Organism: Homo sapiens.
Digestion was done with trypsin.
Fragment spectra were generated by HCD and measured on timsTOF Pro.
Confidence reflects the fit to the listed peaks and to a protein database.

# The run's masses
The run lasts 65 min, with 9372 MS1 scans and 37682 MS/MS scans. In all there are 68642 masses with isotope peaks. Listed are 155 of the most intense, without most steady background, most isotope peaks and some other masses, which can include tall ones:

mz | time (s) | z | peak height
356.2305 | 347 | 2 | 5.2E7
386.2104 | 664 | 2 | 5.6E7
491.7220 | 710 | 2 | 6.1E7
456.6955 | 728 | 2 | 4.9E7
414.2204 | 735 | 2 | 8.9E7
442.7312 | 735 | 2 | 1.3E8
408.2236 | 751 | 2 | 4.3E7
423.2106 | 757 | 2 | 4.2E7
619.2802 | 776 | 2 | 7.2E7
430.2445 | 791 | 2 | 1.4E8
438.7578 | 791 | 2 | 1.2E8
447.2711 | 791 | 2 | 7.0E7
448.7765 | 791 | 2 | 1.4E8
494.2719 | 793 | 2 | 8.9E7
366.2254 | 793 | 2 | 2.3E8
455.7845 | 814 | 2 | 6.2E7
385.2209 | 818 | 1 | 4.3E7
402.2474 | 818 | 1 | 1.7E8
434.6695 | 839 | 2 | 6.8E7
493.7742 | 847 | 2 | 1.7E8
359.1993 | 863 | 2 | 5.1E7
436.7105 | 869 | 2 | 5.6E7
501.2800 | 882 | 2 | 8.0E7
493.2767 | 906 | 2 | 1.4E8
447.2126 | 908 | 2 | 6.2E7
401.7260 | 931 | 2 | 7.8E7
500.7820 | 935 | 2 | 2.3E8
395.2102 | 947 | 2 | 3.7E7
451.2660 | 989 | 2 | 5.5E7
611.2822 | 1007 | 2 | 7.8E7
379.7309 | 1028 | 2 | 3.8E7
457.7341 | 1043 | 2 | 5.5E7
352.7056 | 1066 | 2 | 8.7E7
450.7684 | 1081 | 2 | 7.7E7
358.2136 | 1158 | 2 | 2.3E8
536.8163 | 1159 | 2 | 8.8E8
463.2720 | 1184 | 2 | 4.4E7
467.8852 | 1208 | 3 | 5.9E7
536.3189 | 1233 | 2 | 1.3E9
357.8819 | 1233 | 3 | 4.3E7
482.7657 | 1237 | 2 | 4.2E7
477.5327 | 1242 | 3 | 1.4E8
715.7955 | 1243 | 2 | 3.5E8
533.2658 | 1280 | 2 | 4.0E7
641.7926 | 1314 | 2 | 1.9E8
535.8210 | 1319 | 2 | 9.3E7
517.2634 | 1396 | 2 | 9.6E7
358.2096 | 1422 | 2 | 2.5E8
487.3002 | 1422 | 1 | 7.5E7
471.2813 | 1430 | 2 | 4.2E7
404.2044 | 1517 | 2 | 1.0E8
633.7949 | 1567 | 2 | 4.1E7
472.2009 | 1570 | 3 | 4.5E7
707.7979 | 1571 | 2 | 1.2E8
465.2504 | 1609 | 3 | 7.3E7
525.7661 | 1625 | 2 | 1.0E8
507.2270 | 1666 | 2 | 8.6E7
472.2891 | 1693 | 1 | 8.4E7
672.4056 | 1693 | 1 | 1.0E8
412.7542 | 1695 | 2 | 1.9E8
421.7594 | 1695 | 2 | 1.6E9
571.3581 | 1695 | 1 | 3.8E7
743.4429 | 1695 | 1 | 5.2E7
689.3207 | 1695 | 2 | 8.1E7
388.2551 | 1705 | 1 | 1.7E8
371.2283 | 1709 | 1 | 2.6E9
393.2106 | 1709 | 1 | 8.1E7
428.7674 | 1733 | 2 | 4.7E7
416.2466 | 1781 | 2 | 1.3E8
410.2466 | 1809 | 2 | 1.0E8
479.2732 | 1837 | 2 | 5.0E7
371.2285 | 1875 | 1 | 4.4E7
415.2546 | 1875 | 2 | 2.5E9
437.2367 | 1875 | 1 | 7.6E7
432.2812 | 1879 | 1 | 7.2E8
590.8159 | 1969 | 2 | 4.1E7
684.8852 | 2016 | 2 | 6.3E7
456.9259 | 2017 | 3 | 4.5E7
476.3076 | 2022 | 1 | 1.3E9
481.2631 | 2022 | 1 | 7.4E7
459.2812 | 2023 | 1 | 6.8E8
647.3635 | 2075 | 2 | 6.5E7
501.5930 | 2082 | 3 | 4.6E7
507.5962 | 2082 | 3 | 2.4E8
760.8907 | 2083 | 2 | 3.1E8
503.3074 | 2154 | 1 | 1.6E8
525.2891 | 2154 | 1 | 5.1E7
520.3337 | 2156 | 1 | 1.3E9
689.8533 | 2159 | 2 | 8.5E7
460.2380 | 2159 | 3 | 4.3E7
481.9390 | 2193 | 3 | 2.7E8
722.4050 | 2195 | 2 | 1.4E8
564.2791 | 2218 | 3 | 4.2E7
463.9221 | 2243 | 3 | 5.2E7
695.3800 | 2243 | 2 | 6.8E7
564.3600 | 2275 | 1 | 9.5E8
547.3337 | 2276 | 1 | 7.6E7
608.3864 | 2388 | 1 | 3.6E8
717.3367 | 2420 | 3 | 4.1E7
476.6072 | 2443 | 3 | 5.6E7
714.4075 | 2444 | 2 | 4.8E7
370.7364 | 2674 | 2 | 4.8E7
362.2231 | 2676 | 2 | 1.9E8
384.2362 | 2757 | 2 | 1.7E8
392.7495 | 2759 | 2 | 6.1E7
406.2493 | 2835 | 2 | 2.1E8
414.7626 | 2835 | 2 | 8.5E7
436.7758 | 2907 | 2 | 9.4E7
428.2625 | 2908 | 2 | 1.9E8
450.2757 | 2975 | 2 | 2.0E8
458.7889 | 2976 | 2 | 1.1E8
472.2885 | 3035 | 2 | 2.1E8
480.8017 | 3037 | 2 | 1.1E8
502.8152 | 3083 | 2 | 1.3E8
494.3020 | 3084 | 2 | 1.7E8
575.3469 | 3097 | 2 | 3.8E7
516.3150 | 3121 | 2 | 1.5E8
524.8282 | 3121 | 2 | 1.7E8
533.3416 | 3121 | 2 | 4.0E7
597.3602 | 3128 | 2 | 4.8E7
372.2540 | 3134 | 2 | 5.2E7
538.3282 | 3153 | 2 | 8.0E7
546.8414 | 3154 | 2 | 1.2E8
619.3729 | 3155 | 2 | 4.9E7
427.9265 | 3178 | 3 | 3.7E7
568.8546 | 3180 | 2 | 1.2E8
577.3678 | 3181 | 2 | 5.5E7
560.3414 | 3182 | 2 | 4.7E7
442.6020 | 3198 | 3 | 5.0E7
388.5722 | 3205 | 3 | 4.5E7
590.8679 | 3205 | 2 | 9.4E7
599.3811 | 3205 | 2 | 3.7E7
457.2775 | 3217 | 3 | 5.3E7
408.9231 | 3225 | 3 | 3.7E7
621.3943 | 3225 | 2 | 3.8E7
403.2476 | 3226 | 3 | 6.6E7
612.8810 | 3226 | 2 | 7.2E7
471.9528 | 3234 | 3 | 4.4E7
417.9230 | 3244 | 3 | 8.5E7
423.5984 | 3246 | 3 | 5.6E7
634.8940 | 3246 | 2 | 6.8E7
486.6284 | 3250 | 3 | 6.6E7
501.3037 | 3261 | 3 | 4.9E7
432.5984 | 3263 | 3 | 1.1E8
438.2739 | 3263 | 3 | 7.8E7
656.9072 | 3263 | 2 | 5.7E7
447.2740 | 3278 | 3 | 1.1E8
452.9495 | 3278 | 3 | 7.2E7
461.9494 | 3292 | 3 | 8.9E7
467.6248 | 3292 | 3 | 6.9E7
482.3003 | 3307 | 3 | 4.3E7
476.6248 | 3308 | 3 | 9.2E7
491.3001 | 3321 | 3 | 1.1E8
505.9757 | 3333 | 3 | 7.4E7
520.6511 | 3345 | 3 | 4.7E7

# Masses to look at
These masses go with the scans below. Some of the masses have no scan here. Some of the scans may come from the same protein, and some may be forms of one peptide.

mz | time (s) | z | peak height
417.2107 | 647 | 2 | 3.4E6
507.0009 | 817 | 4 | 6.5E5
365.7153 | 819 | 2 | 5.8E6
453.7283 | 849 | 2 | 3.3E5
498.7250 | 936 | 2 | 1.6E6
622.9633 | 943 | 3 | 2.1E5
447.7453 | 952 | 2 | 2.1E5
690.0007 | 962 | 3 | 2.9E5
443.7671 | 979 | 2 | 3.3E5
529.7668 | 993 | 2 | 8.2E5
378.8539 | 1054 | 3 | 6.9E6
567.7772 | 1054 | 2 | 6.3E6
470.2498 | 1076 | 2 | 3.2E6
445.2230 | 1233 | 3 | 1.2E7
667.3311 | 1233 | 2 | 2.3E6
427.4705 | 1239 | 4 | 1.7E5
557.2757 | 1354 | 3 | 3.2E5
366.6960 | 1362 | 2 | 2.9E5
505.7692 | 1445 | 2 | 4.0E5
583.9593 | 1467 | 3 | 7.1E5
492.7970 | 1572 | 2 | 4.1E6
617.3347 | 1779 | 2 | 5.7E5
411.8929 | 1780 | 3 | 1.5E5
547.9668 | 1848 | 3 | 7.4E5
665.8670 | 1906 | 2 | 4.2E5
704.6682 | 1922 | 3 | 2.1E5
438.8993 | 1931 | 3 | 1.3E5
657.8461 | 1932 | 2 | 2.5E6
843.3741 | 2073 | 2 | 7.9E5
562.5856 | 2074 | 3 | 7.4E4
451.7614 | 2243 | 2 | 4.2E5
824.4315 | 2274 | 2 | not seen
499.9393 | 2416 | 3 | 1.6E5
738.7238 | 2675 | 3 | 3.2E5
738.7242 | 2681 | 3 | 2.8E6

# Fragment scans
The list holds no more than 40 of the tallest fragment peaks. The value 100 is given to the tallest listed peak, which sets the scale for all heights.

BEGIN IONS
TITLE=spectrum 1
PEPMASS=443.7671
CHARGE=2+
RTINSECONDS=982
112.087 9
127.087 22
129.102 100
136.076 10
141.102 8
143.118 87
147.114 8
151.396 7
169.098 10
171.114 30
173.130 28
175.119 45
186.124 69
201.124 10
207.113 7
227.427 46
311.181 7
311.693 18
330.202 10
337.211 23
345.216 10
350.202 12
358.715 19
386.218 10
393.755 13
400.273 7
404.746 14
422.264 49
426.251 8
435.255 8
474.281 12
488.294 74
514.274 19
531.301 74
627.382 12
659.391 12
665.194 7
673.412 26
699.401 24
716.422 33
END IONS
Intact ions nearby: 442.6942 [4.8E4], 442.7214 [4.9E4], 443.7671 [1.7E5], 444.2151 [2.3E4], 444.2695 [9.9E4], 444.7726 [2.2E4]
Fragment assignments: 175.119 is y1 +R, 474.281 is y4 +GAK(+43.01), 531.301 is y5 +G, 659.391 is y6 +K, 330.202 is y6++, 716.422 is y7 +G, 358.715 is y7++, 171.114 is b2 +GL, 514.274 is y5-NH3, 699.401 is y7-NH3, 350.202 is y7-NH3++, 143.118 is a2, 435.255 is p-NH3++, 112.087 is immonium R-NH3
Potential peptides:
1. GLGKGGAK(+43.01)R (prob. 85%)
Source protein: Histone H4 (H4C1, P62805)

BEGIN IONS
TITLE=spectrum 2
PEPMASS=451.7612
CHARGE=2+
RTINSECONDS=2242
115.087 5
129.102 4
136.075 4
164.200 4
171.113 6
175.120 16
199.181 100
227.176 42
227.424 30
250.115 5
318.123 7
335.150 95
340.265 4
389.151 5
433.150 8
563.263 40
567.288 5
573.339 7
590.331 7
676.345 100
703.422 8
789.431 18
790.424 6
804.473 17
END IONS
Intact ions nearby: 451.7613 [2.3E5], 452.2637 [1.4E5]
Fragment assignments: 175.120 is y1 +R, 335.150 is y2 +C(+57.02), 563.263 is y4 +LD, 676.345 is y5 +L, 789.431 is y6 +L, 227.176 is b2 +LL, 340.265 is b3 +L, 318.123 is y2-NH3, 433.150 is y3-NH3, 199.181 is a2, 389.151 is LDC(+57.02) internal
Potential peptides:
1. LLLLDC(+57.02)R (prob. 99%)
Source protein: Dual specificity protein phosphatase 9 (DUSP9, Q99956) (or a close relative)

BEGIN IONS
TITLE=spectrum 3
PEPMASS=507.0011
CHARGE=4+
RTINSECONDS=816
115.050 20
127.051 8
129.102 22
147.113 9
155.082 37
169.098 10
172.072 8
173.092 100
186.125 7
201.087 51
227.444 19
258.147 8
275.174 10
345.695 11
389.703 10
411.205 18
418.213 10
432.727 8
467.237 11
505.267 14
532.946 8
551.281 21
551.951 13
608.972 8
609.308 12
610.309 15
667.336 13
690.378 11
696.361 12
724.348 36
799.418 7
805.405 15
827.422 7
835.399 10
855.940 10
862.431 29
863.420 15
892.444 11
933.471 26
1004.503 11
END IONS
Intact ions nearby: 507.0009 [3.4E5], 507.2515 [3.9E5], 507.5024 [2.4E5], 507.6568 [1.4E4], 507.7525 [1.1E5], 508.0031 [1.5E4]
Fragment assignments: 147.113 is y1 +K, 275.174 is y2 +Q, 505.267 is y4 +TE, 690.378 is y6 +GK, 345.695 is y6++, 805.405 is y7 +D, 862.431 is y8 +G, 933.471 is y9 +A, 467.237 is y9++, 1004.503 is y10 +A, 551.281 is y11++ +P, 532.946 is y17+++, 827.422 is y18++ +G, 551.951 is y18+++, 855.940 is y19++ +G, 608.972 is y21+++ +GG, 201.087 is b2 +AE, 129.102 is y1-H2O, 258.147 is y2-NH3, 173.092 is a2, 115.050 is GG internal, 155.082 is PG internal, 169.098 is AP internal, 172.072 is GGG internal, 186.125 is GK internal, 609.308 is y21+++ isotope
Potential peptides:
1. AEGGGGGGRPGAPAAGDGKTEQK (prob. 99%)
Source protein: Heterogeneous nuclear ribonucleoprotein U (HNRNPU, Q00839)

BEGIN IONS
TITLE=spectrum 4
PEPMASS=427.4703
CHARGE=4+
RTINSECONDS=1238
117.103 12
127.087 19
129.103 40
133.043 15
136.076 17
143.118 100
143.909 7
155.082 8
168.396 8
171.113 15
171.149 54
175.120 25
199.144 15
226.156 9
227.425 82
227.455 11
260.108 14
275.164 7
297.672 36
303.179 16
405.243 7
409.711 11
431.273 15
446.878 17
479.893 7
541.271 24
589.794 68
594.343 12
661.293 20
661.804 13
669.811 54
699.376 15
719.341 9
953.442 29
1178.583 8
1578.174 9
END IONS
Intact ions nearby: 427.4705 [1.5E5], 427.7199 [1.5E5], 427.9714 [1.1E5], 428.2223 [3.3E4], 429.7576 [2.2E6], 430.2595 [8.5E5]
Fragment assignments: 175.120 is y1 +R, 303.179 is y2 +Q, 431.273 is y3 +K, 594.343 is y4 +Y, 297.672 is y4++, 953.442 is y7 +DED, 541.271 is y8++ +K, 1178.583 is y9 +P, 589.794 is y9++, 669.811 is y10++ +C(+57.02), 446.878 is y10+++, 719.341 is y11++ +V, 479.893 is y11+++, 409.711 is y13++++ +VV, 171.113 is b2 +AV, 661.293 is y10-NH3++, 143.118 is a2, 171.149 is VV-CO internal, 199.144 is VV internal, 226.156 is PK internal, 260.108 is VC(+57.02) internal, 133.043 is immonium C(cam), 136.076 is immonium Y
Potential peptides:
1. AVVVC(+57.02)PKDEDYKQR (prob. 99%)
Source protein: Heterogeneous nuclear ribonucleoprotein U (HNRNPU, Q00839)

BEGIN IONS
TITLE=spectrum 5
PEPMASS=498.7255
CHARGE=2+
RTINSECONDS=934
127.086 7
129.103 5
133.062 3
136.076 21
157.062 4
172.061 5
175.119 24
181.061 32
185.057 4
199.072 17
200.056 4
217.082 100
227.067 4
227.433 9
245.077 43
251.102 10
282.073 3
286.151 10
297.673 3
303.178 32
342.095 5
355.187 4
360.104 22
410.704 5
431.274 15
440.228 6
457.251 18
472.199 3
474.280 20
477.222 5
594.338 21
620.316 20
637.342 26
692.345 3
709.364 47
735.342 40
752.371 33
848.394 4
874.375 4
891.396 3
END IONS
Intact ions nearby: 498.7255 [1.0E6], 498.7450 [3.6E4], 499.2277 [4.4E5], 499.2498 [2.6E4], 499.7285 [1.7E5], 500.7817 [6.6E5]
Fragment assignments: 175.119 is y1 +R, 303.178 is y2 +Q, 474.280 is y3 +K(+43.01), 637.342 is y4 +Y, 752.371 is y5 +D, 245.077 is b2 +DE, 360.104 is b3 +D, 286.151 is y2-NH3, 457.251 is y3-NH3, 620.316 is y4-NH3, 735.342 is y5-NH3, 227.067 is b2-H2O, 342.095 is b3-H2O, 217.082 is a2, 136.076 is immonium Y
Potential peptides:
1. DEDYK(+43.01)QR (prob. 90%)
Source protein: Heterogeneous nuclear ribonucleoprotein U (HNRNPU, Q00839)

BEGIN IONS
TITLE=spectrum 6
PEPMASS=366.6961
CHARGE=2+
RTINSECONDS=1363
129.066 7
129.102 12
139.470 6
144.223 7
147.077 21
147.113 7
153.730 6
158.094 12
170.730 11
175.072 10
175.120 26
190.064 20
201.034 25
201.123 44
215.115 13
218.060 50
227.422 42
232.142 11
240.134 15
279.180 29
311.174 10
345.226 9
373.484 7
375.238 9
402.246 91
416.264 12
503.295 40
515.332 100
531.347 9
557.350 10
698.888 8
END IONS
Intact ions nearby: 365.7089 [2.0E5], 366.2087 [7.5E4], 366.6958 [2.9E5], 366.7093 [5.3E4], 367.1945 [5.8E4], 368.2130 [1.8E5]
Fragment assignments: 175.120 is y1 +R, 232.142 is y2 +G, 345.226 is y3 +I, 402.246 is y4 +G, 515.332 is y5 +L, 218.060 is b2 +GC(+57.02), 158.094 is y1-NH3, 215.115 is y2-NH3, 190.064 is a2
Potential peptides:
1. GC(+57.02)LGIGR (prob. 99%)
Source protein: Integrator complex subunit 14 (INTS14, Q96SY0) (or a close relative)

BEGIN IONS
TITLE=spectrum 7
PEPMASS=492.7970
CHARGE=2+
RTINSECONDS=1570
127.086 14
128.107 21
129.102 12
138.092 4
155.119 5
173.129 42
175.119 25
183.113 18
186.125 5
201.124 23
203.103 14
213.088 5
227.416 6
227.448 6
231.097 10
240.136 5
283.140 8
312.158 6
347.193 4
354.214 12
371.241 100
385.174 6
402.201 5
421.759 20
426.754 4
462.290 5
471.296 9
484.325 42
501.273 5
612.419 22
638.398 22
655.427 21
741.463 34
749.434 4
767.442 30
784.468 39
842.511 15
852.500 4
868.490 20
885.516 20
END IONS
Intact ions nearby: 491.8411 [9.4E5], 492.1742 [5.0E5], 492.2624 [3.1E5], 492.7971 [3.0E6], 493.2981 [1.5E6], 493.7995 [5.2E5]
Fragment assignments: 175.119 is y1 +R, 371.241 is y3 +PV, 484.325 is y4 +I, 655.427 is y5 +K(+43.01), 784.468 is y6 +E, 885.516 is y7 +T, 201.124 is b2 +VT, 354.214 is y3-NH3, 638.398 is y5-NH3, 767.442 is y6-NH3, 868.490 is y7-NH3, 183.113 is b2-H2O, 312.158 is b3-H2O, 173.129 is a2, 203.103 is TE-CO internal, 213.088 is TE-H2O internal, 231.097 is TE internal, 402.201 is TEK(+43.01) internal
Potential peptides:
1. VTEK(+43.01)IPVR (prob. 90%)
Source protein: Heterogeneous nuclear ribonucleoprotein U (HNRNPU, Q00839)

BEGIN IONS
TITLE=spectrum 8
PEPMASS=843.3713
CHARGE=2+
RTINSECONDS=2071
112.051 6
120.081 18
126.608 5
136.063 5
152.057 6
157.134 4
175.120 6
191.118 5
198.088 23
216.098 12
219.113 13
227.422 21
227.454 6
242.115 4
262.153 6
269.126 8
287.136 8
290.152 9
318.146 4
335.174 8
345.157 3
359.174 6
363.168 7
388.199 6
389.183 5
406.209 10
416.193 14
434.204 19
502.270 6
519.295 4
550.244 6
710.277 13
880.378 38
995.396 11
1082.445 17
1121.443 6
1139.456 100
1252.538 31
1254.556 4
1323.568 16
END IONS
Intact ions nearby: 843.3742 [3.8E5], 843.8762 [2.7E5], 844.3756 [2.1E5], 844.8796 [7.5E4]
Fragment assignments: 175.120 is y1 +R, 262.153 is y2 +S, 550.244 is y4 +C(+57.02)Q, 710.277 is y5 +C(+57.02), 880.378 is y7 +GL, 995.396 is y8 +D, 1082.445 is y9 +S, 1139.456 is y10 +G, 1252.538 is y11 +I, 1323.568 is y12 +A, 216.098 is b3 +GSA, 363.168 is b4 +F, 434.204 is b5 +A, 1121.443 is y10-H2O, 198.088 is b3-H2O, 345.157 is b4-H2O, 416.193 is b5-H2O, 335.174 is a4, 406.209 is a5, 191.118 is AF-CO internal, 219.113 is AF internal, 290.152 is AFA internal, 120.081 is immonium F
Potential peptides:
1. GSAFAIGSDGLC(+57.02)C(+57.02)QSR (prob. 99%)
Source protein: ATP-dependent RNA helicase DDX1 (DDX1, Q92499)

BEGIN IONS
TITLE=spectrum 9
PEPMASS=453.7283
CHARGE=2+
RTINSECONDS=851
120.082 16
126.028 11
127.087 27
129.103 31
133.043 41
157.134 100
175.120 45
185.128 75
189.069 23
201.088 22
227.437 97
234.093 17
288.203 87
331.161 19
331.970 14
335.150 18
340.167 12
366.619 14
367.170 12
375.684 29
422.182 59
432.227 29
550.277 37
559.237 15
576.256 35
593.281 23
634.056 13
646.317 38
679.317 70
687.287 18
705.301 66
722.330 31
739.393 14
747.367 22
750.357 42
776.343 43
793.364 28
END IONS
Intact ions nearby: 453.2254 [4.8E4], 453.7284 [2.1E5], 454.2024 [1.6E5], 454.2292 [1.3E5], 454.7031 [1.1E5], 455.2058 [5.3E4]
Fragment assignments: 175.120 is y1 +R, 335.150 is y2 +C(+57.02), 422.182 is y3 +S, 550.277 is y4 +K, 679.317 is y5 +E, 340.167 is y5++, 750.357 is y6 +A, 375.684 is y6++, 331.161 is y5-H2O++, 367.170 is y6-NH3++, 129.103 is a1, 133.043 is immonium C(cam)
Potential peptides:
1. (+43.01)-LAEKSC(+57.02)R (prob. 45%)
2. LAEK(+43.01)SC(+57.02)R (prob. 40%)
The doubt is over which residue is modified.
Source protein: Replication factor C subunit 3 (RFC3, P40938)

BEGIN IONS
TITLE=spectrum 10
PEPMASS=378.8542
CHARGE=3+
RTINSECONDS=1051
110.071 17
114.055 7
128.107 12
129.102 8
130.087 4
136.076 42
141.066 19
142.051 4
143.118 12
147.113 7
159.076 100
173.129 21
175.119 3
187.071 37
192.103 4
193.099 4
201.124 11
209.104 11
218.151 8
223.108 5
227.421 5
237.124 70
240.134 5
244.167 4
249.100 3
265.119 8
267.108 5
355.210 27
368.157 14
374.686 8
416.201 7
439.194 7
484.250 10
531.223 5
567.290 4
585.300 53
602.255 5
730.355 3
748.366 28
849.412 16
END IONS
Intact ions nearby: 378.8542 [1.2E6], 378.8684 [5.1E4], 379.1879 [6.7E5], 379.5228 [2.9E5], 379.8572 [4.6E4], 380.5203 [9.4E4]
Fragment assignments: 147.113 is y1 +K, 218.151 is y2 +A, 355.210 is y3 +H, 484.250 is y4 +E, 585.300 is y5 +T, 748.366 is y6 +Y, 374.686 is y6++, 849.412 is y7 +T, 187.071 is b2 +DA, 129.102 is y1-H2O, 130.087 is y1-NH3, 201.124 is y2-NH3, 567.290 is y5-H2O, 730.355 is y6-H2O, 416.201 is y7-H2O++, 159.076 is a2, 209.104 is HA internal, 237.124 is TY-CO internal, 249.100 is EH-H2O internal, 265.119 is TY internal, 267.108 is EH internal, 368.157 is TEH internal, 439.194 is TEHA internal, 531.223 is YTEH internal, 110.071 is immonium H, 136.076 is immonium Y
Potential peptides:
1. DAVTYTEHAK (prob. 99%)
Source protein: Histone H4 (H4C1, P62805)

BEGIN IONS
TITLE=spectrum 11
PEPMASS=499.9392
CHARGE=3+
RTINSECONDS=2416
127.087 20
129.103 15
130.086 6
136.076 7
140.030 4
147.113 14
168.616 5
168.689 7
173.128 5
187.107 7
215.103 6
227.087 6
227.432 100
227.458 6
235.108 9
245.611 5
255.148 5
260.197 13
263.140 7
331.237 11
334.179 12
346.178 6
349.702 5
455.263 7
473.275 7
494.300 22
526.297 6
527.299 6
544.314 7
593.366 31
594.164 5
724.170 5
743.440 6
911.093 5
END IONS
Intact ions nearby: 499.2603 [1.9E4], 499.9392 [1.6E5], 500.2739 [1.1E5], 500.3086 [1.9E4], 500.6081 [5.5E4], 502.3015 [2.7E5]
Fragment assignments: 147.113 is y1 +K, 260.197 is y2 +L, 331.237 is y3 +A, 494.300 is y4 +Y, 593.366 is y5 +V, 473.275 is b4, 544.314 is b5 +A, 346.178 is b6++ +M(+15.99), 129.103 is y1-H2O, 130.086 is y1-NH3, 255.148 is b2-H2O, 455.263 is b4-H2O, 526.297 is b5-H2O, 334.179 is VYA internal, 136.076 is immonium Y
Potential peptides:
1. K(+43.01)TVTAM(+15.99)DVVYALK (prob. 55%)
2. (+43.01)-KTVTAM(+15.99)DVVYALK (prob. 30%)
The doubt is over which residue is modified.
Source protein: Histone H4 (H4C1, P62805)

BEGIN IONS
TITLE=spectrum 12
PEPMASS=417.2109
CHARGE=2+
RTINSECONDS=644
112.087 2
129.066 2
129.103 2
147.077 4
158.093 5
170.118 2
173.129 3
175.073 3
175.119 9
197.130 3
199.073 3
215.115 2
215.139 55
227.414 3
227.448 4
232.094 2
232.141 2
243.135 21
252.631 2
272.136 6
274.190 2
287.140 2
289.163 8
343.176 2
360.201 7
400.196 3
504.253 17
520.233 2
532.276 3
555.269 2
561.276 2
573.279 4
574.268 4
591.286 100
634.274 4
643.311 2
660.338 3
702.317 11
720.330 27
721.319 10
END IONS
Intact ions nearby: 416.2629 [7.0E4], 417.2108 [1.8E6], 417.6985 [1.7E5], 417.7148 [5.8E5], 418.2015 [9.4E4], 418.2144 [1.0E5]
Fragment assignments: 175.119 is y1 +R, 232.141 is y2 +G, 289.163 is y3 +G, 360.201 is y4 +A, 504.253 is y6 +SG, 252.631 is y6++, 591.286 is y7 +S, 720.330 is y8 +E, 243.135 is b2 +LE, 158.093 is y1-NH3, 215.115 is y2-NH3, 272.136 is y3-NH3, 343.176 is y4-NH3, 400.196 is y5-NH3, 573.279 is y7-H2O, 287.140 is y7-H2O++, 702.317 is y8-H2O, 215.139 is a2, 129.066 is GA internal, 147.077 is SS-CO internal, 175.073 is SS internal, 232.094 is SSG internal, 112.087 is immonium R-NH3
Potential peptides:
1. LESSGAGGR (prob. 99%)
Source protein: Myeloid leukemia factor 2 (MLF2, Q15773)

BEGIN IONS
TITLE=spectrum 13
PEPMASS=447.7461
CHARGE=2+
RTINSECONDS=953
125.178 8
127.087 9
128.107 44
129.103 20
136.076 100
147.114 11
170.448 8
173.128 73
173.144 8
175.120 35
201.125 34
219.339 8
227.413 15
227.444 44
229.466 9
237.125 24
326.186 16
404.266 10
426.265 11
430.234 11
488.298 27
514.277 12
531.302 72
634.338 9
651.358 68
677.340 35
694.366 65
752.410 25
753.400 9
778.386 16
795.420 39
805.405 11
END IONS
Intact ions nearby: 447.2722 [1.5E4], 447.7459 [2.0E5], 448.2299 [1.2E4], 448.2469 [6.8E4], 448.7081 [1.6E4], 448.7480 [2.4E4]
Fragment assignments: 175.120 is y1 +R, 531.302 is y4 +GQK(+43.01), 694.366 is y5 +Y, 795.420 is y6 +T, 201.125 is b2 +VT, 514.277 is y4-NH3, 677.340 is y5-NH3, 778.386 is y6-NH3, 173.128 is a2, 136.076 is immonium Y
Potential peptides:
1. VTYGQK(+43.01)R (prob. 85%)
Source protein: ATP-dependent RNA helicase DDX1 (DDX1, Q92499)

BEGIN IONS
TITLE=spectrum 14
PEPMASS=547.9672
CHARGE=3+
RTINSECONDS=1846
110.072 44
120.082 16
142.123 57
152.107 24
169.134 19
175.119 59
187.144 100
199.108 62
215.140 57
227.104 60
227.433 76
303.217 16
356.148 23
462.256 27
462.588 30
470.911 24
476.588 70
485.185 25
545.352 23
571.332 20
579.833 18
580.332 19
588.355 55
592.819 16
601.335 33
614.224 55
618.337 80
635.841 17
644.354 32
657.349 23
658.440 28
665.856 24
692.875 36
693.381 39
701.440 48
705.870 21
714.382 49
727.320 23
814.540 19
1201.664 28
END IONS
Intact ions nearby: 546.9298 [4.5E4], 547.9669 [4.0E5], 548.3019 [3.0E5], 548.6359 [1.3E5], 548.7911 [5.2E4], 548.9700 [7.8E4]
Fragment assignments: 175.119 is y1 +R, 303.217 is y2 +K, 588.355 is y4 +NK(+43.01), 701.440 is y5 +L, 814.540 is y6 +I, 1201.664 is y9 +EEE, 601.335 is y9++, 665.856 is y10++ +E, 714.382 is y11++ +P, 476.588 is y11+++, 215.140 is b2 +LT, 571.332 is y4-NH3, 592.819 is y9-NH3++, 657.349 is y10-NH3++, 705.870 is y11-NH3++, 187.144 is a2, 356.148 is PEE internal, 727.320 is PEEEEI internal
Potential peptides:
1. LTPEEEEILNK(+43.01)KR (prob. 85%)
Source protein: Small ribosomal subunit protein eS8 (RPS8, P62241)

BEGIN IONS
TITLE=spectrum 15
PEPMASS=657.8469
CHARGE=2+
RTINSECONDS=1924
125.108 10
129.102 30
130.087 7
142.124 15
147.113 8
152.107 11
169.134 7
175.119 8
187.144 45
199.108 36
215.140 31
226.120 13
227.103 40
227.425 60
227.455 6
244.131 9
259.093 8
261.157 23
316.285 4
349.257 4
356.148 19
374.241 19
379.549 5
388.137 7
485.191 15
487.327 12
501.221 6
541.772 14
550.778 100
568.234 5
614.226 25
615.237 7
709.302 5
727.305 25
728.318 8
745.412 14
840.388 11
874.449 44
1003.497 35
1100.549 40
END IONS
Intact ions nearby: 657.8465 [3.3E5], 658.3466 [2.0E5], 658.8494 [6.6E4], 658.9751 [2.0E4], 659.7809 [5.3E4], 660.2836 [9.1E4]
Against scan 14, this peptide measures about 327.20 Da lighter. Recurring here: that scan's b2. Moved by the same mass, divided by the ion's charge: that scan's y4 to 261.157 (y2 here), y5 to 374.241 (y3 here), y6 to 487.327 (y4 here), y9 to 874.449 (y7 here), y11++ to 550.778 (y9++ here).
Fragment assignments: 147.113 is y1 +K, 261.157 is y2 +N, 374.241 is y3 +L, 487.327 is y4 +I, 745.412 is y6 +EE, 874.449 is y7 +E, 1003.497 is y8 +E, 1100.549 is y9 +P, 550.778 is y9++, 215.140 is b2 +LT, 129.102 is y1-H2O, 130.087 is y1-NH3, 244.131 is y2-NH3, 541.772 is y9-H2O++, 187.144 is a2, 199.108 is TP internal, 227.103 is PE internal, 259.093 is EE internal, 356.148 is PEE internal, 388.137 is EEE internal, 485.191 is PEEE internal, 501.221 is EEEI internal
Potential peptides:
1. LTPEEEEILNK (prob. 99%)
Source protein: Small ribosomal subunit protein eS8 (RPS8, P62241)

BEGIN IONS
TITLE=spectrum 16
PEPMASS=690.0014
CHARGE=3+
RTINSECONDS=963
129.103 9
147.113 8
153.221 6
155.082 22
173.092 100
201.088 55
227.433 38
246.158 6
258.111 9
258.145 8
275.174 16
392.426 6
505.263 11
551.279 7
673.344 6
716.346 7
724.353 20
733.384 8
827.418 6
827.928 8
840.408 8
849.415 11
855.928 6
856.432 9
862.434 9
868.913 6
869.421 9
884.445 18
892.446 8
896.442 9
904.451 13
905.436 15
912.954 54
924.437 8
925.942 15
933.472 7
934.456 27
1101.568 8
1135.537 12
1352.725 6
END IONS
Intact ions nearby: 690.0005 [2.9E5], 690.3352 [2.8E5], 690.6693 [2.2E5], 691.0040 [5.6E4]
Fragment assignments: none made
Potential peptides: unknown

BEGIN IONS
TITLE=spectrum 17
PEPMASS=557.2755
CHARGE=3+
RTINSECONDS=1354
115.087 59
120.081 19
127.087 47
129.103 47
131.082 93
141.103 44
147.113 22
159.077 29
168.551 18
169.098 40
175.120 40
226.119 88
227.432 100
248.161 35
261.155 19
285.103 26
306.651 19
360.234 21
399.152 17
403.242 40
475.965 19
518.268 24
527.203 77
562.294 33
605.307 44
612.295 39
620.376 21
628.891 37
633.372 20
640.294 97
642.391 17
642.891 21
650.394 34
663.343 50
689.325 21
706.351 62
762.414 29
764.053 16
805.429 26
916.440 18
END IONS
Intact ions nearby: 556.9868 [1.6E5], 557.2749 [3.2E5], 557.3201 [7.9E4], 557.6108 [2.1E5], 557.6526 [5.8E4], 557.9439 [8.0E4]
Fragment assignments: 175.120 is y1 +R, 403.242 is y3 +GK(+43.01), 518.268 is y4 +D, 605.307 is y5 +S, 706.351 is y6 +T, 805.429 is y7 +V, 285.103 is b2 +M(+15.99)H, 399.152 is b3 +N, 527.203 is b4 +Q, 640.294 is b5 +I, 689.325 is y6-NH3, 916.440 is y8-NH3, 612.295 is a5
Potential peptides:
1. M(+15.99)HNQIPQVTSDGK(+43.01)R (prob. 85%)
Source protein: ATP-dependent RNA helicase DDX1 (DDX1, Q92499)

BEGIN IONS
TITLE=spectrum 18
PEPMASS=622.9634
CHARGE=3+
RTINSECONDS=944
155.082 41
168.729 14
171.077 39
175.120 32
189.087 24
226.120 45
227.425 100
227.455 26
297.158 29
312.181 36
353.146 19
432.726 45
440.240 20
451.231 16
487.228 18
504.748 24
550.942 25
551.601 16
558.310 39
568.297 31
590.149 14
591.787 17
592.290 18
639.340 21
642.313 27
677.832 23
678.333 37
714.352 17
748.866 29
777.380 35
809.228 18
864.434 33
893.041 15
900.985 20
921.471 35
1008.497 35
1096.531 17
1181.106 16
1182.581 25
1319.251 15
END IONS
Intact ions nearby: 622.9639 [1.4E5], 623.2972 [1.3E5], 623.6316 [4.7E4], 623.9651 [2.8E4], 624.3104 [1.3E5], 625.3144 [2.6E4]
Fragment assignments: 175.120 is y1 +R, 312.181 is y2 +H, 440.240 is y3 +Q, 568.297 is y4 +Q, 639.340 is y5 +A, 864.434 is y7 +PQ, 432.726 is y7++, 921.471 is y8 +G, 1008.497 is y9 +S, 504.748 is y9++, 1182.581 is y11 +SS, 591.787 is y11++, 642.313 is y12++ +T, 677.832 is y13++ +A, 748.866 is y15++ +AA, 777.380 is y16++ +G, 550.942 is y17+++ +P, 353.146 is b4-H2O, 189.087 is a2, 155.082 is PG internal, 226.120 is PQ internal, 297.158 is PQA internal, 592.290 is y11++ isotope, 678.333 is y13++ isotope
Potential peptides:
1. ESPGAAATSSSGPQAQQHR (prob. 99%)
Source protein: 7SK snRNA methylphosphate capping enzyme (MEPCE, Q7L2J0)

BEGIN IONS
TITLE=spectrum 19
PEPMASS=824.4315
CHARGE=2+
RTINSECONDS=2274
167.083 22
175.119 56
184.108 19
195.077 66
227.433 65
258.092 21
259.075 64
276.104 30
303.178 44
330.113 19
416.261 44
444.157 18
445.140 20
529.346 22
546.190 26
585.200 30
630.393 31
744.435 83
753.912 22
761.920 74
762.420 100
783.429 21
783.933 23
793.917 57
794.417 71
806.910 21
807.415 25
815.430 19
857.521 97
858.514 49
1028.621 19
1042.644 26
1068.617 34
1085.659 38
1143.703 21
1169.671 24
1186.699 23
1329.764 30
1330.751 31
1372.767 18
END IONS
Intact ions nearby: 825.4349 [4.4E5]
Fragment assignments: 175.119 is y1 +R, 303.178 is y2 +Q, 416.261 is y3 +L, 529.346 is y4 +L, 630.393 is y5 +T, 744.435 is y6 +N, 857.521 is y7 +L, 1028.621 is y8 +K(+43.01), 1085.659 is y9 +G, 1186.699 is y10 +T, 1372.767 is y12 +AD, 276.104 is b2 +QM(+15.99), 1068.617 is y9-NH3, 1169.671 is y10-NH3, 258.092 is b2-H2O, 259.075 is b2-NH3, 330.113 is b3-NH3, 444.157 is b4-H2O, 445.140 is b4-NH3, 546.190 is b5-NH3, 815.430 is p-H2O++
Potential peptides:
1. QM(+15.99)ADTGK(+43.01)LNTLLQR (prob. 90%)
Source protein: Heterogeneous nuclear ribonucleoprotein U (HNRNPU, Q00839)

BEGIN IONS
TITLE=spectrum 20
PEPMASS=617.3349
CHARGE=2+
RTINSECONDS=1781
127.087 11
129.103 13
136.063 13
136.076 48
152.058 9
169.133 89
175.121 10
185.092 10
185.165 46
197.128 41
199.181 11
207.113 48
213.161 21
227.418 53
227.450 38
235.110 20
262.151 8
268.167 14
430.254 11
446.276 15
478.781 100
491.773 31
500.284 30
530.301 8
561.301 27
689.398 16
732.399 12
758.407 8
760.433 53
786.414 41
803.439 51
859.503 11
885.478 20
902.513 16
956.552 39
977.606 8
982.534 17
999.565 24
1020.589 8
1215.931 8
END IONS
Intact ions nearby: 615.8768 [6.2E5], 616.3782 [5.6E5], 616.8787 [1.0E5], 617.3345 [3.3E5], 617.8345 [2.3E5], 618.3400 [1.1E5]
Fragment assignments: 175.121 is y1 +R, 262.151 is y2 +S, 446.276 is y4 +LA, 561.301 is y5 +D, 732.399 is y6 +K(+43.01), 803.439 is y7 +A, 902.513 is y8 +V, 999.565 is y9 +P, 500.284 is y9++, 235.110 is b2 +YA, 786.414 is y7-NH3, 885.478 is y8-NH3, 982.534 is y9-NH3, 491.773 is y9-NH3++, 207.113 is a2, 268.167 is APV internal, 136.076 is immonium Y
Potential peptides:
1. YAPVAK(+43.01)DLASR (prob. 85%)
Source protein: Succinate dehydrogenase [ubiquinone] flavoprotein subunit, mitochondrial (SDHA, P31040)

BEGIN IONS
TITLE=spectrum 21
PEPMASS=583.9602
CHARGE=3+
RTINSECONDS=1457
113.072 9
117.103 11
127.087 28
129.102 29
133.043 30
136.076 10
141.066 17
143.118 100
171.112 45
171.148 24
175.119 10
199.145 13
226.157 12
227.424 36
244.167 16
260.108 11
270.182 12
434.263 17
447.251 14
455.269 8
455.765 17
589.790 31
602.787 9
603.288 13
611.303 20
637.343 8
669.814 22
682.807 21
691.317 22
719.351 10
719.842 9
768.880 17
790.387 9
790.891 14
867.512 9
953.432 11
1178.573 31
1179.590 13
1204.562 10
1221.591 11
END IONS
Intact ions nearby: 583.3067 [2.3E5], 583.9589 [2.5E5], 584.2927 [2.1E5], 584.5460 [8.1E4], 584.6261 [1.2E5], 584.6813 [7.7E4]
Fragment assignments: 175.119 is y1 +R, 637.343 is y4 +YK(+43.01)Q, 1221.591 is y9, 611.303 is y9++, 691.317 is y10++ +C(+57.02), 790.387 is y12++ +VV, 171.112 is b2 +AV, 270.182 is b3 +V, 1204.562 is y9-NH3, 602.787 is y9-NH3++, 682.807 is y10-NH3++, 143.118 is a2, 133.043 is immonium C(cam), 136.076 is immonium Y, 790.891 is y12++ isotope
Potential peptides:
1. AVVVC(+57.02)PKDEDYK(+43.01)QR (prob. 25%)
2. AVVVC(+57.02)PK(+43.01)DEDYKQR (prob. 15%)
The doubt is over which residue is modified.
Source protein: Heterogeneous nuclear ribonucleoprotein U (HNRNPU, Q00839), if the peptide is right

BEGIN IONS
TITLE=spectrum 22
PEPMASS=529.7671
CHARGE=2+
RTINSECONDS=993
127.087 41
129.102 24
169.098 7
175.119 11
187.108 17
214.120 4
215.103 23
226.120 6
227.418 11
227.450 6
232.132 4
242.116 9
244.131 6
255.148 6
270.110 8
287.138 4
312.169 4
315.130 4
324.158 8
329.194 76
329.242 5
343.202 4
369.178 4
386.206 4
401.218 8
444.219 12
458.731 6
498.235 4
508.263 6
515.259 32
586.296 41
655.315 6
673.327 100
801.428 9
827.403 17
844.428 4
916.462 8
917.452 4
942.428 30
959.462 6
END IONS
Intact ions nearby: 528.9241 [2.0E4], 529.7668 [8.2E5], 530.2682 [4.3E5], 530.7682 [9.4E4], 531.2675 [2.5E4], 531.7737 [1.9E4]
Fragment assignments: 175.119 is y1 +R, 329.194 is y3 +GP, 444.219 is y4 +D, 515.259 is y5 +A, 586.296 is y6 +A, 673.327 is y7 +S, 844.428 is y8 +K(+43.01), 959.462 is y9 +D, 215.103 is b2 +VD, 386.206 is b3 +K(+43.01), 255.148 is y2-NH3, 312.169 is y3-NH3, 498.235 is y5-NH3, 655.315 is y7-H2O, 827.403 is y8-NH3, 942.428 is y9-NH3, 369.178 is b3-NH3, 187.108 is a2, 270.110 is DGP internal, 287.138 is DK(+43.01) internal, 315.130 is AADG internal, 401.218 is K(+43.01)SAA internal
Potential peptides:
1. VDK(+43.01)SAADGPR (prob. 90%)
Source protein: Phenylalanine--tRNA ligase alpha subunit (FARSA, Q9Y285)

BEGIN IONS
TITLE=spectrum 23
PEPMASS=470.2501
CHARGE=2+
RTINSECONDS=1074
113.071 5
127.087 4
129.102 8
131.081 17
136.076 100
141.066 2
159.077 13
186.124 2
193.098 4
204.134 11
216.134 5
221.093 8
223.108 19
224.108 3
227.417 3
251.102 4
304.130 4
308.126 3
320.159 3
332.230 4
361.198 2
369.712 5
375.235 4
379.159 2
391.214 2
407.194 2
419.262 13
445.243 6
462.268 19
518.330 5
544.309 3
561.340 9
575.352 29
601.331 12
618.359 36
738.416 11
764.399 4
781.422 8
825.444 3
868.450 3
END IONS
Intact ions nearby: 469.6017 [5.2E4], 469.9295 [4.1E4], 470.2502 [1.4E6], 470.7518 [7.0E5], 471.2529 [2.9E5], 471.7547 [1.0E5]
Fragment assignments: 204.134 is y2 +GK, 375.235 is y3 +K(+43.01), 462.268 is y4 +S, 561.340 is y5 +V, 618.359 is y6 +G, 781.422 is y7 +Y, 391.214 is y7++, 868.450 is y8 +S, 159.077 is b2 +AS, 379.159 is b4 +YG, 129.102 is y1-H2O, 186.124 is y2-H2O, 445.243 is y4-NH3, 544.309 is y5-NH3, 601.331 is y6-NH3, 764.399 is y7-NH3, 141.066 is b2-H2O, 304.130 is b3-H2O, 131.081 is a2, 193.098 is YG-CO internal, 221.093 is YG internal, 223.108 is SY-CO internal, 251.102 is SY internal, 308.126 is SYG internal, 320.159 is YGV internal, 407.194 is SYGV internal, 136.076 is immonium Y
Potential peptides:
1. ASYGVSK(+43.01)GK (prob. 90%)
Source protein: Heterogeneous nuclear ribonucleoprotein U (HNRNPU, Q00839)

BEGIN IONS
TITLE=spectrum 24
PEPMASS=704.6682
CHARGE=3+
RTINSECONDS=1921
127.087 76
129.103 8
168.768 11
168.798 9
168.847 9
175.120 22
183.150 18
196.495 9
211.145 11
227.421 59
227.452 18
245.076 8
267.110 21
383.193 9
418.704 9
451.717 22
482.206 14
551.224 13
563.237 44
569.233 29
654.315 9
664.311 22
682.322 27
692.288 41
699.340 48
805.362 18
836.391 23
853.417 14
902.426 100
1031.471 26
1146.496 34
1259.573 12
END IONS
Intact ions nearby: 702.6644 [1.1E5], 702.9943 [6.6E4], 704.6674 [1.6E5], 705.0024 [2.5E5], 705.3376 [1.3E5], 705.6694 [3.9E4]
Fragment assignments: 175.120 is y1 +R, 654.315 is y10++, 563.237 is b5, 692.288 is b6 +E, 805.362 is b7 +I, 902.426 is b8 +P, 1031.471 is b9 +E
Potential peptides:
1. FTADQEIPETDWEVYLR (prob. 35%)
Source protein: Replication factor C subunit 3 (RFC3, P40938), if the peptide is right

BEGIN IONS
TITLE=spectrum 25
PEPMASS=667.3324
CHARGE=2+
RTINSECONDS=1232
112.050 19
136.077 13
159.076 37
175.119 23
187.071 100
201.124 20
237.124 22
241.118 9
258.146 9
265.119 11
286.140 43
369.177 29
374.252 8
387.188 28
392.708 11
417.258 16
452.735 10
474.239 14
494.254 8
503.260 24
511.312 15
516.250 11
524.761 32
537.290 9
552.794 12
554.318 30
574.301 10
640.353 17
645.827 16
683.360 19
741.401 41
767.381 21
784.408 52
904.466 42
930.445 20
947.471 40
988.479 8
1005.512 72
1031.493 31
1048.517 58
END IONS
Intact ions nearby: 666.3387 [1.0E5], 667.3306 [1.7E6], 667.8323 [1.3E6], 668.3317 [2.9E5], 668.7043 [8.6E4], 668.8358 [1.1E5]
Compared with scan 10, the neutral mass is about 199.11 Da heavier. The peaks in common include scan 10's b2. Shifted by that mass: scan 10's y2 to 417.258 (y3 here), y3 to 554.318 (y4 here), y4 to 683.360 (y5 here), y5 to 784.408 (y6 here), y6 to 947.471 (y7 here).
Fragment assignments: 175.119 is y1 +R, 417.258 is y3 +AK(+43.01), 554.318 is y4 +H, 683.360 is y5 +E, 784.408 is y6 +T, 392.708 is y6++, 947.471 is y7 +Y, 474.239 is y7++, 1048.517 is y8 +T, 524.761 is y8++, 574.301 is y9++ +V, 187.071 is b2 +DA, 286.140 is b3 +V, 387.188 is b4 +T, 537.290 is y4-NH3, 767.381 is y6-NH3, 930.445 is y7-NH3, 1031.493 is y8-NH3, 516.250 is y8-NH3++, 369.177 is b4-H2O, 159.076 is a2, 258.146 is a3, 201.124 is VT internal, 237.124 is TY-CO internal, 265.119 is TY internal, 136.077 is immonium Y
Potential peptides:
1. DAVTYTEHAK(+43.01)R (prob. 90%)
Source protein: Histone H4 (H4C1, P62805)

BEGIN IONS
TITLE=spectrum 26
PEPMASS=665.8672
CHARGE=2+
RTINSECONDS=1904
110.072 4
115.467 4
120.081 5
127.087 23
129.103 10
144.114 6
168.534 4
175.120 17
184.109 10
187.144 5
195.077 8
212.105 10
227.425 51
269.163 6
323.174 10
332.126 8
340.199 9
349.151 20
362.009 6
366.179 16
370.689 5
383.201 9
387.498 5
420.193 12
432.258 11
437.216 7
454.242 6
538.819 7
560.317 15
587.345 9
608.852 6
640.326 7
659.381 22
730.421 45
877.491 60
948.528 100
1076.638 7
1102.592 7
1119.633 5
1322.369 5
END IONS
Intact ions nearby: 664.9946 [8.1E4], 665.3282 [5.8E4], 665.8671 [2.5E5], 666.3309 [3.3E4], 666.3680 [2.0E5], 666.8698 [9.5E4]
Fragment assignments: 175.120 is y1 +R, 432.258 is y4 +SAV, 560.317 is y5 +Q, 659.381 is y6 +V, 730.421 is y7 +A, 877.491 is y8 +F, 948.528 is y9 +A, 1119.633 is y10 +K(+43.01), 608.852 is y11++ +P, 212.105 is b2 +NP, 383.201 is b3 +K(+43.01), 454.242 is b4 +A, 1102.592 is y10-NH3, 195.077 is b2-NH3, 366.179 is b3-NH3, 437.216 is b4-NH3, 184.109 is a2, 269.163 is PK(+43.01) internal, 340.199 is PK(+43.01)A internal, 120.081 is immonium F
Potential peptides:
1. NPK(+43.01)AFAVQSAVR (prob. 90%)
Source protein: Ribosome biogenesis protein BMS1 homolog (BMS1, Q14692)

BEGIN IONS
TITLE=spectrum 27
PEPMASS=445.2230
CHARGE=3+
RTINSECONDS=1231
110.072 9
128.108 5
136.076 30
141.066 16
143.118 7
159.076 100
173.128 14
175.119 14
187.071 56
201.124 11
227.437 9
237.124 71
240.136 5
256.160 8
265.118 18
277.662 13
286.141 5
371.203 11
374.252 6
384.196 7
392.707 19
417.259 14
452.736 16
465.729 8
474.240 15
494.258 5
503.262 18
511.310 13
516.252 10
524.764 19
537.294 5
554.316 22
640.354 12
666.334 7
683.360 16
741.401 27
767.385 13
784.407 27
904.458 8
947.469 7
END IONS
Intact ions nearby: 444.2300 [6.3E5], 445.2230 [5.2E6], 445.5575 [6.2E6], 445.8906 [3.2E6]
Same neutral mass as scan 25, at another charge and at about the same time. Recurring here: that scan's y3, y4, y5, y6, y6++, y7, y7++ and y8++.
Fragment assignments: 175.119 is y1 +R, 417.259 is y3 +AK(+43.01), 554.316 is y4 +H, 277.662 is y4++, 683.360 is y5 +E, 784.407 is y6 +T, 392.707 is y6++, 947.469 is y7 +Y, 474.240 is y7++, 524.764 is y8++ +T, 187.071 is b2 +DA, 286.141 is b3 +V, 537.294 is y4-NH3, 666.334 is y5-NH3, 767.385 is y6-NH3, 384.196 is y6-NH3++, 465.729 is y7-NH3++, 516.252 is y8-NH3++, 159.076 is a2, 173.128 is VT-CO internal, 201.124 is VT internal, 237.124 is TY-CO internal, 265.118 is TY internal, 110.072 is immonium H, 136.076 is immonium Y
Potential peptides:
1. DAVTYTEHAK(+43.01)R (prob. 85%)
Source protein: Histone H4 (H4C1, P62805)

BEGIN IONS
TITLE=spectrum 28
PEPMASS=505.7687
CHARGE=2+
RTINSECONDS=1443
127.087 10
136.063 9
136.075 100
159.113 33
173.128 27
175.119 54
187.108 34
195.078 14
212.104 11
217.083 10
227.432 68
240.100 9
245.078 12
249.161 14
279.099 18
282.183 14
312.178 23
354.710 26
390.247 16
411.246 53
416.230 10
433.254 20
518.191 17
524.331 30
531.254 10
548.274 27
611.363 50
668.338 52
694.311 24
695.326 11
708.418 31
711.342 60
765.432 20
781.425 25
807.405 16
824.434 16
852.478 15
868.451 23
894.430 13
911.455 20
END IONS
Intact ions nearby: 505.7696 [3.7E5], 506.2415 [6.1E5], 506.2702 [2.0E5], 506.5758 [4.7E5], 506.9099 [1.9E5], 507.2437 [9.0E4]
Fragment assignments: 175.119 is y1 +R, 433.254 is y3 +SK(+43.01), 548.274 is y4 +D, 711.342 is y5 +Y, 824.434 is y6 +I, 911.455 is y7 +S, 187.108 is b2 +VS, 416.230 is y3-NH3, 531.254 is y4-NH3, 694.311 is y5-NH3, 807.405 is y6-NH3, 894.430 is y7-NH3, 282.183 is b3-H2O, 159.113 is a2, 279.099 is YD internal, 136.075 is immonium Y
Potential peptides:
1. VSIYDSK(+43.01)R (prob. 90%)
Source protein: Double-stranded RNA-specific adenosine deaminase (ADAR, P55265)

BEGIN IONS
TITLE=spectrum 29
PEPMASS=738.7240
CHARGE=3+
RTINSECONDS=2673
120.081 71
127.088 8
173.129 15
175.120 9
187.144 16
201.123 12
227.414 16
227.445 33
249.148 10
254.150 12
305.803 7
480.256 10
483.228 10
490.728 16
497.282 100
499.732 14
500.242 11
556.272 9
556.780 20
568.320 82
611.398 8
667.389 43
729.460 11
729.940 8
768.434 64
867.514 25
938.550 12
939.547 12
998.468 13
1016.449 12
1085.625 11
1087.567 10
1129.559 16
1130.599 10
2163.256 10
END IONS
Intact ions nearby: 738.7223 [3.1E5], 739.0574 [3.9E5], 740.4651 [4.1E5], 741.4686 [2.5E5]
Fragment assignments: 175.120 is y1 +R, 497.282 is y5, 249.148 is y5++, 568.320 is y6 +A, 667.389 is y7 +V, 768.434 is y8 +T, 867.514 is y9 +V, 938.550 is y10 +A, 1085.625 is y11 +F, 500.242 is b5, 1016.449 is b11, 1129.559 is b12 +L, 480.256 is y5-NH3, 483.228 is b5-NH3, 998.468 is b11-H2O, 499.732 is b11-H2O++, 556.272 is b12-H2O++, 173.129 is SL-CO internal, 201.123 is SL internal, 120.081 is immonium F, 939.547 is y10 isotope
Potential peptides:
1. EAAGK(+43.01)SSGPTSLFAVTVAPPGAR (prob. 35%)
Source protein: Heterogeneous nuclear ribonucleoprotein U (HNRNPU, Q00839), if the peptide is right

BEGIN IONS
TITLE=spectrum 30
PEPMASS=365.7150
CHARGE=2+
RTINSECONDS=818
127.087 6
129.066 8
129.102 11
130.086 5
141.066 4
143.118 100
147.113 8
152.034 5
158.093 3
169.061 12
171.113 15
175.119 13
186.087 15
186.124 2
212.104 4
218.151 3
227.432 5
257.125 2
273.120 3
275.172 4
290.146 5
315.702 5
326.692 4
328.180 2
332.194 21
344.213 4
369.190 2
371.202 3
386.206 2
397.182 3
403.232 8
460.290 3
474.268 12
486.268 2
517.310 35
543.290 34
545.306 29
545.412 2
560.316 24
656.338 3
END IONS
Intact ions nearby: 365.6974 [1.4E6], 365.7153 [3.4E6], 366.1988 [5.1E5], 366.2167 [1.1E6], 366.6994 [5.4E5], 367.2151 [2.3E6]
Fragment assignments: 147.113 is y1 +K, 218.151 is y2 +A, 275.172 is y3 +G, 332.194 is y4 +G, 560.316 is y6 +GK(+43.01), 171.113 is b2 +GL, 129.102 is y1-H2O, 130.086 is y1-NH3, 486.268 is y5-NH3, 543.290 is y6-NH3, 143.118 is a2, 129.066 is GA internal, 186.087 is GGA internal
Potential peptides:
1. GLGK(+43.01)GGAK (prob. 75%)
2. (+43.01)-GLGKGGAK (prob. 10%)
The doubt is over which residue is modified.
Source protein: Histone H4 (H4C1, P62805) (or a close relative)

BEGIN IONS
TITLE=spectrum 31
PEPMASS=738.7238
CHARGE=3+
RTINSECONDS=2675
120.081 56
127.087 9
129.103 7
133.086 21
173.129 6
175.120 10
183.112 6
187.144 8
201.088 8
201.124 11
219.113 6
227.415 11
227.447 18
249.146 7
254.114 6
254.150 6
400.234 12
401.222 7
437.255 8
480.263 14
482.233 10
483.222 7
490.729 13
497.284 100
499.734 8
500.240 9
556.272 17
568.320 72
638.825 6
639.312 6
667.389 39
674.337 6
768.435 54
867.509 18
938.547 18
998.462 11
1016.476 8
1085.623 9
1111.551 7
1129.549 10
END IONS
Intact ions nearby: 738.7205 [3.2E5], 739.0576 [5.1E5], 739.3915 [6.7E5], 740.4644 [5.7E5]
Fragment assignments: 175.120 is y1 +R, 400.234 is y4 +PGA, 497.284 is y5 +P, 249.146 is y5++, 568.320 is y6 +A, 667.389 is y7 +V, 768.435 is y8 +T, 867.509 is y9 +V, 938.547 is y10 +A, 1085.623 is y11 +F, 201.088 is b2 +EA, 500.240 is b5 +AGK(+43.01), 1016.476 is b11, 1129.549 is b12 +L, 638.825 is b13++ +F, 674.337 is b14++ +A, 480.263 is y5-NH3, 254.114 is b3-H2O, 482.233 is b5-H2O, 483.222 is b5-NH3, 998.462 is b11-H2O, 499.734 is b11-H2O++, 1111.551 is b12-H2O, 556.272 is b12-H2O++, 173.129 is SL-CO internal, 183.112 is SL-H2O internal, 201.124 is SL internal, 219.113 is FA internal, 120.081 is immonium F
Potential peptides:
1. EAAGK(+43.01)SSGPTSLFAVTVAPPGAR (prob. 85%)
Source protein: Heterogeneous nuclear ribonucleoprotein U (HNRNPU, Q00839)

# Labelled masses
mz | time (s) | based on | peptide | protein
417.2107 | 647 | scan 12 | LESSGAGGR | MLF2
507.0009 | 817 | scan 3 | AEGGGGGGRPGAPAAGDGKTEQK | HNRNPU
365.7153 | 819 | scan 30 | GLGK(+43.01)GGAK (site uncertain) | H4C1 (or a close relative)
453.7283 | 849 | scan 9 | (+43.01)-LAEKSC(+57.02)R (site uncertain) | RFC3
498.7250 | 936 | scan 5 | DEDYK(+43.01)QR | HNRNPU
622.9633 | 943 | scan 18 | ESPGAAATSSSGPQAQQHR | MEPCE
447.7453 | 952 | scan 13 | VTYGQK(+43.01)R | DDX1
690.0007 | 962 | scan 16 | unknown | -
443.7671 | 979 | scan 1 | GLGKGGAK(+43.01)R | H4C1
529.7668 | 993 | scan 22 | VDK(+43.01)SAADGPR | FARSA
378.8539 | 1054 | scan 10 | DAVTYTEHAK | H4C1
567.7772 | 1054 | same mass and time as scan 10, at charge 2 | DAVTYTEHAK | H4C1
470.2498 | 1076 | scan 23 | ASYGVSK(+43.01)GK | HNRNPU
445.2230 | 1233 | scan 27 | DAVTYTEHAK(+43.01)R | H4C1
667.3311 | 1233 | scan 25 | DAVTYTEHAK(+43.01)R | H4C1
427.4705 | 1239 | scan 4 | AVVVC(+57.02)PKDEDYKQR | HNRNPU
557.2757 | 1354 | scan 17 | M(+15.99)HNQIPQVTSDGK(+43.01)R | DDX1
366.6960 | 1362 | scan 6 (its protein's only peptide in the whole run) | GC(+57.02)LGIGR | INTS14 (or a close relative) (rests on one peptide)
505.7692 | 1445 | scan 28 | VSIYDSK(+43.01)R | ADAR
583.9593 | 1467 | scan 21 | AVVVC(+57.02)PKDEDYK(+43.01)QR (only a guess) | HNRNPU, if the peptide is right
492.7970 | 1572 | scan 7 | VTEK(+43.01)IPVR | HNRNPU
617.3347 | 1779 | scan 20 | YAPVAK(+43.01)DLASR | SDHA
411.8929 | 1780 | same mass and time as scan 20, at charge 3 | YAPVAK(+43.01)DLASR | SDHA
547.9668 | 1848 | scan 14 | LTPEEEEILNK(+43.01)KR | RPS8
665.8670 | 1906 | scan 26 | NPK(+43.01)AFAVQSAVR | BMS1
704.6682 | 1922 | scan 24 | FTADQEIPETDWEVYLR (only a guess) | RFC3, if the peptide is right
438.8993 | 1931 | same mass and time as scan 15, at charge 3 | LTPEEEEILNK | RPS8
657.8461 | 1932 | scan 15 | LTPEEEEILNK | RPS8
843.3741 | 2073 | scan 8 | GSAFAIGSDGLC(+57.02)C(+57.02)QSR | DDX1
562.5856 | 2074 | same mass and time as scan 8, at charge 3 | GSAFAIGSDGLC(+57.02)C(+57.02)QSR | DDX1
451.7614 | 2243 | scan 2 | LLLLDC(+57.02)R | DUSP9 (or a close relative)
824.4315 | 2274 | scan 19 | QM(+15.99)ADTGK(+43.01)LNTLLQR | HNRNPU
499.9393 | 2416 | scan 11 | K(+43.01)TVTAM(+15.99)DVVYALK (site uncertain) | H4C1
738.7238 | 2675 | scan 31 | EAAGK(+43.01)SSGPTSLFAVTVAPPGAR | HNRNPU
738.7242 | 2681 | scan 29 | EAAGK(+43.01)SSGPTSLFAVTVAPPGAR (only a guess) | HNRNPU, if the peptide is right

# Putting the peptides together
- Scans 1, 10, 11, 25, 27 and 30: 5 peptides of Histone H4 (H4C1, P62805). These scans cover residues 10-18 and 69-92 of its 103 residues. 1 of the peptides could also come from a close relative.
- Scans 3, 4, 5, 7, 19, 23 and 31: 7 peptides of Heterogeneous nuclear ribonucleoprotein U (HNRNPU, Q00839). These scans cover residues 182-204, 216-238, 325-333, 340-347, 545-558 and 603-616 of its 825 residues. Scans 21 and 29 may belong here too.
- Scans 8, 13 and 17: 3 peptides of ATP-dependent RNA helicase DDX1 (DDX1, Q92499). These scans cover residues 99-114, 387-400 and 688-694 of its 740 residues.
- Scans 14 and 15: 2 peptides of Small ribosomal subunit protein eS8 (RPS8, P62241). These scans cover residues 129-141 of its 208 residues.